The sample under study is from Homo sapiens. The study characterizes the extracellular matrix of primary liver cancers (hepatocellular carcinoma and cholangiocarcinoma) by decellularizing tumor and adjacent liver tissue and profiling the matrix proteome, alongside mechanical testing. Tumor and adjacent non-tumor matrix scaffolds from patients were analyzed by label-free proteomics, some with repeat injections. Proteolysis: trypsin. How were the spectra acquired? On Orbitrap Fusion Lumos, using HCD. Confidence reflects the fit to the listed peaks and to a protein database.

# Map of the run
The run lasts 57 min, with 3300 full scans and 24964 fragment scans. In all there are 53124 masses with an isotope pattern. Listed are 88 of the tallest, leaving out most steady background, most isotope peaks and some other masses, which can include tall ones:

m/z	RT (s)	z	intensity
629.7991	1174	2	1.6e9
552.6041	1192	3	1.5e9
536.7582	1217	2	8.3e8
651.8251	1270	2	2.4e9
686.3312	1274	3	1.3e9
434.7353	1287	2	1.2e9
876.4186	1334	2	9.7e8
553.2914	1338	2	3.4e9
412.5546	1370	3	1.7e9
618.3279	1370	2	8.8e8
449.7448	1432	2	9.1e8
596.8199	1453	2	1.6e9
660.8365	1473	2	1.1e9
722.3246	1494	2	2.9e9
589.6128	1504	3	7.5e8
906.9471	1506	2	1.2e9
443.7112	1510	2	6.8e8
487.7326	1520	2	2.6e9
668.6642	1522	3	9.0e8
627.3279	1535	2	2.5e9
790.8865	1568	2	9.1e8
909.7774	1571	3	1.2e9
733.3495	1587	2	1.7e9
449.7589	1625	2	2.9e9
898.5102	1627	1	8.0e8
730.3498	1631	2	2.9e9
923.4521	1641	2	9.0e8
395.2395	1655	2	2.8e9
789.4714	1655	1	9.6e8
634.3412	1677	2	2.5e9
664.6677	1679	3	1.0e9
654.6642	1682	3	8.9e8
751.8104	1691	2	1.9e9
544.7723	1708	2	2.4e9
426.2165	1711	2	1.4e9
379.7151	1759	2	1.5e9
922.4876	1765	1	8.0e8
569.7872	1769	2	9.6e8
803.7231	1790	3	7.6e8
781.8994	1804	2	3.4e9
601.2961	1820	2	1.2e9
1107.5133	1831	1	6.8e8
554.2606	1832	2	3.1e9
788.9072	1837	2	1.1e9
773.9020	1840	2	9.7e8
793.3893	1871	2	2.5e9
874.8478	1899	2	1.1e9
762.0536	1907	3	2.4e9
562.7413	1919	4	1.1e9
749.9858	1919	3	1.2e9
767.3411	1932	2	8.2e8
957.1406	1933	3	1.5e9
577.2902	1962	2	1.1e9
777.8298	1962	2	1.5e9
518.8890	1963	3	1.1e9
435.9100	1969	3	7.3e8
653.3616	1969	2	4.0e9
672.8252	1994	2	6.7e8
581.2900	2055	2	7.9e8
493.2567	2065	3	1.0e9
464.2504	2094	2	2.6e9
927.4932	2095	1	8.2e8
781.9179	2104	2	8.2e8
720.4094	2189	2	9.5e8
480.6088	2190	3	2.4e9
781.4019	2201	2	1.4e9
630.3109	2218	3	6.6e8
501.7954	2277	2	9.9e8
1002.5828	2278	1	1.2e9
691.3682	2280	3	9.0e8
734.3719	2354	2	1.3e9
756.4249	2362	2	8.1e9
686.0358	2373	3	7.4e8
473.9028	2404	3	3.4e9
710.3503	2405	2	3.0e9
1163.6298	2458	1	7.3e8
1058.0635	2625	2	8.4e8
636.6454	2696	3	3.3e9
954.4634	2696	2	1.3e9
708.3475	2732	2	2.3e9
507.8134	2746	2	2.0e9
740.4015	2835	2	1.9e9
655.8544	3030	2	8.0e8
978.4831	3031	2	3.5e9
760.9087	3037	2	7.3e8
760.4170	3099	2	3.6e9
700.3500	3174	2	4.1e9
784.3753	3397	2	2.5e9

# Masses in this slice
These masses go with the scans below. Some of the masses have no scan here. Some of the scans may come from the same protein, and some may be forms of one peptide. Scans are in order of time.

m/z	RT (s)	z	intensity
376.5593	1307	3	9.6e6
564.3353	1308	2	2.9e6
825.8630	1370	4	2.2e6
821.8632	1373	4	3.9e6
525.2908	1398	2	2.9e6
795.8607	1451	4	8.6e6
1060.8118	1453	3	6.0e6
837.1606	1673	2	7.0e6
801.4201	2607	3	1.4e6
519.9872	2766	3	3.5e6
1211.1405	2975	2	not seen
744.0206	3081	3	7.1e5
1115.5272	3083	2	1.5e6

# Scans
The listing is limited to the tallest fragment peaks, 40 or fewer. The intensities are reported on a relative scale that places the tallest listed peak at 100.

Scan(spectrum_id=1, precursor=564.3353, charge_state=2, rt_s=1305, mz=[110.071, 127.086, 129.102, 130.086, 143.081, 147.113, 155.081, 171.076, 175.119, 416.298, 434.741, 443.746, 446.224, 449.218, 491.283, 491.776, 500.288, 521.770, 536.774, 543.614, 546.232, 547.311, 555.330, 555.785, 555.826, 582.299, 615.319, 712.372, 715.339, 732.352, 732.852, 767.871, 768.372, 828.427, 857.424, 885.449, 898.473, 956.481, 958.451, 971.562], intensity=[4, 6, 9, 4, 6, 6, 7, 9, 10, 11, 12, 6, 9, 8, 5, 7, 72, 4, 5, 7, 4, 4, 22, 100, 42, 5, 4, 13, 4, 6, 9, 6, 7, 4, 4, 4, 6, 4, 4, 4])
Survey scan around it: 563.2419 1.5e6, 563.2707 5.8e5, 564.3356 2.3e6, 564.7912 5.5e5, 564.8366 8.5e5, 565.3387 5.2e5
Peptide: RGQAALDRLK
Probability: 90%
Fragment annotation: 129.102 is y1-H2O | 130.086 is y1-NH3 | 147.113 is y1 | 416.298 is y3 | 434.741 is b8++ | 491.283 is b9++ | 555.330 is precursor-H2O++ | 555.826 is precursor-NH3++ | 712.372 is b7 | 971.562 is y9

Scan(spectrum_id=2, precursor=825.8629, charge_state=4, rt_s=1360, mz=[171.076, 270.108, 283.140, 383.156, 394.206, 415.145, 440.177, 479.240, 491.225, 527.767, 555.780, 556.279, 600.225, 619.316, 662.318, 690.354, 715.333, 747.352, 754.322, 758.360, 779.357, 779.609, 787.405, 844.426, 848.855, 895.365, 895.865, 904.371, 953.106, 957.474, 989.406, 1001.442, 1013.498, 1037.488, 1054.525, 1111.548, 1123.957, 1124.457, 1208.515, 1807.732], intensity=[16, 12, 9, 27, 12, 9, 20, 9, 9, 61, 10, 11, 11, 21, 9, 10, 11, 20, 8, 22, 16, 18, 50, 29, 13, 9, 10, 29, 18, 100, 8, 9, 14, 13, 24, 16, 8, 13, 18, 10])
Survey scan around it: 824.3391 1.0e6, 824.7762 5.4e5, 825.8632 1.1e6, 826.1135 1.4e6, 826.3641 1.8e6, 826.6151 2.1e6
Peptide: GPAGP(ox)P(ox)GGP(ox)GDKGDP(ox)GEDGQP(ox)GPDGPP(ox)GPAGTTGQR
Probability: 25%
Close rivals: GP(ox)AGPP(ox)GGP(ox)GDKGDP(ox)GEDGQP(ox)GPDGPP(ox)GPAGTTGQR 15%; other 60%
Positional isomers that this scan does not fully resolve.
Fragment annotation (first sequence): 171.076 is GP(ox) internal | 270.108 is GPD internal | 283.140 is b4 | 383.156 is P(ox)GPD internal | 394.206 is y8++ | 415.145 is DP(ox)GE internal | 440.177 is P(ox)GPDG internal | 479.240 is y10++ | 491.225 is b6-H2O | 527.767 is y11++ | 556.279 is y12++ | 600.225 is P(ox)GEDGQ internal | 619.316 is y6 | 662.318 is y14++ | 690.354 is y7 | 747.352 is y16++ | 754.322 is b17++ | 787.405 is y8 | 844.426 is y9 | 895.365 is b20-H2O++ | 895.865 is b20-NH3++ | 904.371 is b20++ | 957.474 is y10 | 989.406 is b22++ | 1054.525 is y11 | 1111.548 is y12 | 1123.957 is b25++ | 1124.457 is b25++ isotope | 1208.515 is b14 | 1807.732 is b20

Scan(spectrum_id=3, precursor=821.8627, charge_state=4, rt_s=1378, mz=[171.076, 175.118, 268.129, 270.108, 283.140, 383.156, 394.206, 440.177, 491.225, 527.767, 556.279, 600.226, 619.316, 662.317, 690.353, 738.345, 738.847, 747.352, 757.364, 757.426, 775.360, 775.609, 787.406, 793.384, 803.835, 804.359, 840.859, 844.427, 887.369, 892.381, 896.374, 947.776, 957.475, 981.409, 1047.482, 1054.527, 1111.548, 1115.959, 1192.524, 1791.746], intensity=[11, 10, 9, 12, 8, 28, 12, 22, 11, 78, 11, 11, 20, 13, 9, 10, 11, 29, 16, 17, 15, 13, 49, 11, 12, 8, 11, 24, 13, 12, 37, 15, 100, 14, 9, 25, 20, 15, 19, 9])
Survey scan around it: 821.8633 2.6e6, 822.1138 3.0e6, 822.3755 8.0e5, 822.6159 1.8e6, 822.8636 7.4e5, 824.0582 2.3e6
Peptide: GPAGPP(ox)GGP(ox)GDKGDP(ox)GEDGQP(ox)GPDGPP(ox)GPAGTTGQR
Probability: 30%
Close rivals: other 70%
Fragment annotation: 171.076 is P(ox)G internal | 175.118 is y1 | 268.129 is GPP(ox) internal | 270.108 is GPD internal | 283.140 is b4 | 383.156 is P(ox)GPD internal | 394.206 is y8++ | 440.177 is P(ox)GPDG internal | 527.767 is y11++ | 556.279 is y12++ | 600.226 is P(ox)GEDGQ internal | 619.316 is y6 | 662.317 is y14++ | 690.353 is y7 | 738.345 is y16-H2O++ | 738.847 is y16-H2O++ isotope | 747.352 is y16++ | 787.406 is y8 | 803.835 is b18++ | 844.427 is y9 | 887.369 is b20-H2O++ | 892.381 is b11 | 896.374 is b20++ | 957.475 is y10 | 981.409 is b22++ | 1054.527 is y11 | 1111.548 is y12 | 1115.959 is b25++ | 1192.524 is b14 | 1791.746 is b20

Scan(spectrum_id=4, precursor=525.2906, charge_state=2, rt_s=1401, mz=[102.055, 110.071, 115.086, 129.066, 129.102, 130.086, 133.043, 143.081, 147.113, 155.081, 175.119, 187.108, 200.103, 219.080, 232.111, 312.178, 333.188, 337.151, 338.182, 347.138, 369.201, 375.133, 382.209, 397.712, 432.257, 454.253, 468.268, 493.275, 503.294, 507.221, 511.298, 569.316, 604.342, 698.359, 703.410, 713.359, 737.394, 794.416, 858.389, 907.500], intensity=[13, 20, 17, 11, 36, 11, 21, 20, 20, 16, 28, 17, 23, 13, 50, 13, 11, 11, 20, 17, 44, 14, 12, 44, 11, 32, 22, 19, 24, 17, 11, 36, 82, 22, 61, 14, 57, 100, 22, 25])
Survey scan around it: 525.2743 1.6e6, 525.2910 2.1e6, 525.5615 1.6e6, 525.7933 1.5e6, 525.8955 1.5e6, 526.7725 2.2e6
Peptide: AALGPEGHGIK
Probability: 99%
Fragment annotation: 102.055 is immonium E | 110.071 is immonium H | 115.086 is a2 | 129.102 is y1-H2O | 130.086 is y1-NH3 | 143.081 is b2 | 147.113 is y1 | 369.201 is y7++ | 397.712 is y8++ | 454.253 is y9++ | 511.298 is y5 | 737.394 is y7 | 794.416 is y8 | 907.500 is y9

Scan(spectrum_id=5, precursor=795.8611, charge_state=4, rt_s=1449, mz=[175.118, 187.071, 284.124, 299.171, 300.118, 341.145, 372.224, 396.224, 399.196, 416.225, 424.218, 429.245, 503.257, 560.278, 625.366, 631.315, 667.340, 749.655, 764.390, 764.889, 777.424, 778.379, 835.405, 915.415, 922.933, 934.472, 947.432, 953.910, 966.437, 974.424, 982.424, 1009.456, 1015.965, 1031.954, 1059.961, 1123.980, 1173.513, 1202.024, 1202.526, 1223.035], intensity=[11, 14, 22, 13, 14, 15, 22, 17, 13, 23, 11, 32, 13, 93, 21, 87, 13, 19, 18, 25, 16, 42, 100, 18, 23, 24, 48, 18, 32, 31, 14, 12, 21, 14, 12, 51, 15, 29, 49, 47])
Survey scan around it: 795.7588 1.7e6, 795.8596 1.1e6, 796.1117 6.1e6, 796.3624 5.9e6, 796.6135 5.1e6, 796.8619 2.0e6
Peptide: GPEGPP(ox)GKP(ox)GEDGEP(ox)GRNGNP(ox)GEVGFAGSP(ox)GAR
Probability: 35%
Close rivals: other 65%
Fragment annotation: 175.118 is y1 | 187.071 is EG internal | 284.124 is b3 | 299.171 is P(ox)GK internal | 300.118 is P(ox)GE internal | 341.145 is b4 | 396.224 is PP(ox)GK internal | 399.196 is y4-NH3 | 416.225 is y4 | 503.257 is y5 | 560.278 is y6 | 631.315 is y7 | 749.655 is b23+++ | 778.379 is y8 | 835.405 is y9 | 922.933 is y19++ | 934.472 is y10 | 947.432 is y29+++ | 966.437 is y30+++ | 974.424 is b20++ | 1009.456 is y31+++ | 1015.965 is y21++ | 1123.980 is b23++ | 1173.513 is b24++ | 1202.024 is b25++ | 1202.526 is b25++ isotope | 1223.035 is y25++

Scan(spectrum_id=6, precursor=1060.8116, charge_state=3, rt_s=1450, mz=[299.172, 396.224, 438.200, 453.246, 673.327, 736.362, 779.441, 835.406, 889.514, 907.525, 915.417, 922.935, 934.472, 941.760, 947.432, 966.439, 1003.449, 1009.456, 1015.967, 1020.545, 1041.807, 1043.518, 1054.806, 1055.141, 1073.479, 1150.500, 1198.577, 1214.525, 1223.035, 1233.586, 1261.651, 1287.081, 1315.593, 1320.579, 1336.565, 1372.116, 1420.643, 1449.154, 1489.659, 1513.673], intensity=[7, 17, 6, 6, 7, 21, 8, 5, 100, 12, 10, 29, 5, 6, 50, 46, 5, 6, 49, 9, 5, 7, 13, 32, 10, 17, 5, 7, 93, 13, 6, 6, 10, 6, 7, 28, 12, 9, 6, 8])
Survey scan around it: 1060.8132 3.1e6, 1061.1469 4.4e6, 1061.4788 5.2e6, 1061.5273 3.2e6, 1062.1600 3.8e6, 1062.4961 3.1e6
Peptide: GPEGPP(ox)GKP(ox)GEDGEP(ox)GRNGNP(ox)GEVGFAGSP(ox)GAR
Probability: 40%
Close rivals: other 60%
Fragment annotation: 299.172 is P(ox)GK internal | 396.224 is PP(ox)GK internal | 438.200 is b5 | 736.362 is b8 | 835.406 is y9 | 922.935 is y19++ | 934.472 is y10 | 966.439 is y30+++ | 1009.456 is y31+++ | 1015.967 is y21++ | 1041.807 is y32+++ | 1054.806 is precursor-H2O+++ | 1055.141 is precursor-NH3+++ | 1073.479 is y22++ | 1150.500 is b12 | 1214.525 is y25-NH3++ | 1223.035 is y25++ | 1233.586 is y13 | 1287.081 is y26++ | 1315.593 is y27++ | 1336.565 is b14 | 1372.116 is y28++ | 1420.643 is y29++ | 1449.154 is y30++ | 1513.673 is y31++

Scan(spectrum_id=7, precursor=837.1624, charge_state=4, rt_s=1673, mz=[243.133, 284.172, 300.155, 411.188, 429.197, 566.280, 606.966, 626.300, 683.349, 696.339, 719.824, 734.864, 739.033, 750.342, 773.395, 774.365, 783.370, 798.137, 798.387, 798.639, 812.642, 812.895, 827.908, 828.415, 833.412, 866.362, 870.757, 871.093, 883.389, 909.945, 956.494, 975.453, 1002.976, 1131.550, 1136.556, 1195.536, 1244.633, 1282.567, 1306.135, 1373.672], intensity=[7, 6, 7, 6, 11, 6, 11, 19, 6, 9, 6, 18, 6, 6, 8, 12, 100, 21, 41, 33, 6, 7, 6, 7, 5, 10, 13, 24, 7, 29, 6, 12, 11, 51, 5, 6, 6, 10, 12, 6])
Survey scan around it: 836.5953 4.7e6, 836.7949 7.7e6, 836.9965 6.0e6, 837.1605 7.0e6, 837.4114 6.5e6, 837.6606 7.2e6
Peptide: VGP(ox)P(ox)GPAGAPGP(ox)AGPLGEP(ox)GKEGPP(ox)GLRGDP(ox)GSHGR
Probability: 15%
Close rivals: VGPP(ox)GPAGAP(ox)GP(ox)AGPLGEP(ox)GKEGP(ox)PGLRGDP(ox)GSHGR 15%; VGP(ox)P(ox)GPAGAP(ox)GPAGPLGEP(ox)GKEGP(ox)PGLRGDP(ox)GSHGR 10%; other 60%
Positional isomers that this scan does not fully resolve.
Fragment annotation (first sequence): 300.155 is LGE internal | 606.966 is y18+++ | 626.300 is y6 | 696.339 is y14++ | 739.033 is y22+++ | 798.137 is y34++++ | 798.387 is y34++++ isotope | 798.639 is y34++++ 2nd isotope | 833.412 is b10 | 870.757 is y27+++ | 871.093 is y27+++ isotope | 909.945 is y18++ | 1002.976 is y20++ | 1131.550 is b14 | 1136.556 is y23++ | 1373.672 is y14-H2O

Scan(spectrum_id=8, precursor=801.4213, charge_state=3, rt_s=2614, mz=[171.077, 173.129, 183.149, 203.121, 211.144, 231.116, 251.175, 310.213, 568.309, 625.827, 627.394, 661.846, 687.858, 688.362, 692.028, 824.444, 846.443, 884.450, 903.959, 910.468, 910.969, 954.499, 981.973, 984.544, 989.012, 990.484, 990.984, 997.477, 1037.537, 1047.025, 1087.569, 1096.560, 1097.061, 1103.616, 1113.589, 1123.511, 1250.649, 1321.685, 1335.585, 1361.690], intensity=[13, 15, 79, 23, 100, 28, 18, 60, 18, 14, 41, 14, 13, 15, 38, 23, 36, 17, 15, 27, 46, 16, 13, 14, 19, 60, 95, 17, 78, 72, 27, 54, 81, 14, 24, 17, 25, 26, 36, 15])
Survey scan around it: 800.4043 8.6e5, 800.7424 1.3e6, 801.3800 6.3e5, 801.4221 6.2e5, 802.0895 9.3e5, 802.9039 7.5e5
Peptide: PLVLC(cam)GDLNVAHEEIDLRNPK
Probability: 99%
Fragment annotation: 183.149 is a2 | 211.144 is b2 | 310.213 is b3 | 625.827 is y10++ | 627.394 is y5 | 824.444 is y14++ | 910.468 is y16++ | 910.969 is y16++ isotope | 981.973 is y17-NH3++ | 984.544 is y8 | 990.484 is y17++ | 990.984 is y17++ isotope | 1047.025 is y18++ | 1096.560 is y19++ | 1097.061 is y19++ isotope | 1113.589 is y9 | 1250.649 is y10 | 1321.685 is y11

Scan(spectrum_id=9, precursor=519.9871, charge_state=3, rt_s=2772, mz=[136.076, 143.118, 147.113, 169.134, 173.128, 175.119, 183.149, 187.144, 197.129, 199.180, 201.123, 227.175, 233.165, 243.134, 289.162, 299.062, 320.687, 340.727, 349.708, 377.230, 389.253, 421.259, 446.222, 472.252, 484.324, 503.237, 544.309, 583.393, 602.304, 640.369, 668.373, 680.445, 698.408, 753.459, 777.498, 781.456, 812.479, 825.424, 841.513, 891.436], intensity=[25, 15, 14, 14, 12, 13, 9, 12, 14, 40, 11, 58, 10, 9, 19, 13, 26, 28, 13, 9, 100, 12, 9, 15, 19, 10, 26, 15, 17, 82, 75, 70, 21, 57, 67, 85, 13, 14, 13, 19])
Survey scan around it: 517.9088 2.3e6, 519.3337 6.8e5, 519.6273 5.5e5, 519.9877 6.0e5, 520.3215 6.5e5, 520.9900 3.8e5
Peptide: RVESPVLPPVLVPR
Probability: 99%
Fragment annotation: 169.134 is PV-CO internal | 175.119 is y1 | 197.129 is PV internal | 340.727 is y6++ | 389.253 is y7++ | 472.252 is b4 | 484.324 is y4 | 583.393 is y5 | 668.373 is b6 | 680.445 is y6 | 753.459 is a7 | 777.498 is y7 | 781.456 is b7

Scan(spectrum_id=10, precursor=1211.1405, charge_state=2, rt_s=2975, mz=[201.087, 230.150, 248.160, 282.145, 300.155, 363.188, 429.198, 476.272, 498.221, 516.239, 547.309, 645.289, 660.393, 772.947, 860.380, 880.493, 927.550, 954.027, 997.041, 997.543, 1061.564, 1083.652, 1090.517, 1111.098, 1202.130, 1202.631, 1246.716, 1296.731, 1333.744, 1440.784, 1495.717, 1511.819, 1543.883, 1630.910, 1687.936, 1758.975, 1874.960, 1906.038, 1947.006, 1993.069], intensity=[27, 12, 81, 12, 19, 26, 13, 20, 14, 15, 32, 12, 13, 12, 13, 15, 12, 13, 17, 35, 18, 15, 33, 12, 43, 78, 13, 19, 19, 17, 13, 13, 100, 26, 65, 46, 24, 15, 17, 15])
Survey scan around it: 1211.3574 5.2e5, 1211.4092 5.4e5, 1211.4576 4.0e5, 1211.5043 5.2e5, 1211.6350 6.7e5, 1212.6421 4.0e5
Peptide: EAVESFAGSPLSYRPVAIALDTK
Probability: 99%
Fragment annotation: 201.087 is b2 | 230.150 is y2-H2O | 248.160 is y2 | 282.145 is b3-H2O | 300.155 is b3 | 363.188 is y3 | 429.198 is b4 | 476.272 is y4 | 498.221 is b5-H2O | 547.309 is y5 | 645.289 is b6-H2O | 660.393 is y6 | 860.380 is b9-H2O | 927.550 is y9 | 997.041 is y19++ | 997.543 is y19++ isotope | 1061.564 is y20++ | 1083.652 is y10 | 1111.098 is y21++ | 1202.130 is precursor-H2O++ | 1202.631 is precursor-NH3++ | 1246.716 is y11 | 1333.744 is y12 | 1543.883 is y14 | 1630.910 is y15 | 1687.936 is y16 | 1758.975 is y17 | 1874.960 is b18 | 1906.038 is y18 | 1993.069 is y19

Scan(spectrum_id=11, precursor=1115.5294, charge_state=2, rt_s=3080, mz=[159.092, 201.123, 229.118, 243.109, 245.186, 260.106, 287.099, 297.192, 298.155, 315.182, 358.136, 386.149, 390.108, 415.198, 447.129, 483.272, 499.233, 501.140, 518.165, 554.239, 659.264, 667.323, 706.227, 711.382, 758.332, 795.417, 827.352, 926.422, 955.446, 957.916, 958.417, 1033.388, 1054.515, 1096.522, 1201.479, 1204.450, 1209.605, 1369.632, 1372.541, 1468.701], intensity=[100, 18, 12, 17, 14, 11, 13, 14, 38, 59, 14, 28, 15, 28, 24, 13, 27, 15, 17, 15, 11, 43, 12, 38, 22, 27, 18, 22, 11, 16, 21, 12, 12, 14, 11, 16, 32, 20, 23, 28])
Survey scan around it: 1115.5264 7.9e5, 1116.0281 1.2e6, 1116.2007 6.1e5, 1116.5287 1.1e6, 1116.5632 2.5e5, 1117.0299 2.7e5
Peptide: DIWKPAPC(cam)QIC(cam)VC(cam)DNGAIL
Probability: 99%
Fragment annotation: 159.092 is immonium W | 201.123 is a2 | 229.118 is b2 | 243.109 is NGA internal | 245.186 is y2 | 287.099 is DNG internal | 297.192 is KPA internal | 358.136 is DNGA internal | 386.149 is PC(cam)Q internal | 390.108 is C(cam)DN internal | 415.198 is b3 | 447.129 is C(cam)DNG internal | 483.272 is WKPA internal | 499.233 is PC(cam)QI internal | 554.239 is PAPC(cam)Q internal | 659.264 is PC(cam)QIC(cam) internal | 667.323 is PAPC(cam)QI internal | 711.382 is b6 | 758.332 is PC(cam)QIC(cam)V internal | 957.916 is b16++ | 958.417 is b16++ isotope | 1096.522 is b9 | 1209.605 is b10 | 1369.632 is b11 | 1468.701 is b12

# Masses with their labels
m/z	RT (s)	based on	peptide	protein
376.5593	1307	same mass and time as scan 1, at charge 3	RGQAALDRLK	RPL13A
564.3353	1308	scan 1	RGQAALDRLK	RPL13A
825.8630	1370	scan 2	GPAGP(ox)P(ox)GGP(ox)GDKGDP(ox)GEDGQP(ox)GPDGPP(ox)GPAGTTGQR (only a guess)	COL5A2, if the peptide is right
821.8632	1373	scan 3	GPAGPP(ox)GGP(ox)GDKGDP(ox)GEDGQP(ox)GPDGPP(ox)GPAGTTGQR (only a guess)	COL5A2, if the peptide is right
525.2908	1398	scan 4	AALGPEGHGIK	PKLR
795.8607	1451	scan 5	GPEGPP(ox)GKP(ox)GEDGEP(ox)GRNGNP(ox)GEVGFAGSP(ox)GAR (only a guess)	COL5A2, if the peptide is right
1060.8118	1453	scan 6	GPEGPP(ox)GKP(ox)GEDGEP(ox)GRNGNP(ox)GEVGFAGSP(ox)GAR (only a guess)	COL5A2, if the peptide is right
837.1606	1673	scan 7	VGP(ox)P(ox)GPAGAPGP(ox)AGPLGEP(ox)GKEGPP(ox)GLRGDP(ox)GSHGR (only a guess)	COL5A2, if the peptide is right
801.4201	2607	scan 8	PLVLC(cam)GDLNVAHEEIDLRNPK	APEX1
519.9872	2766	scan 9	RVESPVLPPVLVPR	SMAD5 (or a close relative)
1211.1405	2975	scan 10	EAVESFAGSPLSYRPVAIALDTK	PKLR
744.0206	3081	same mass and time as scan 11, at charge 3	DIWKPAPC(cam)QIC(cam)VC(cam)DNGAIL	COL5A2
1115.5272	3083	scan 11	DIWKPAPC(cam)QIC(cam)VC(cam)DNGAIL	COL5A2

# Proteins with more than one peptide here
- Scans 4 and 10: 2 peptides of Pyruvate kinase PKLR (PKLR, P30613). These scans cover residues 136-158 and 299-309 of its 574 residues.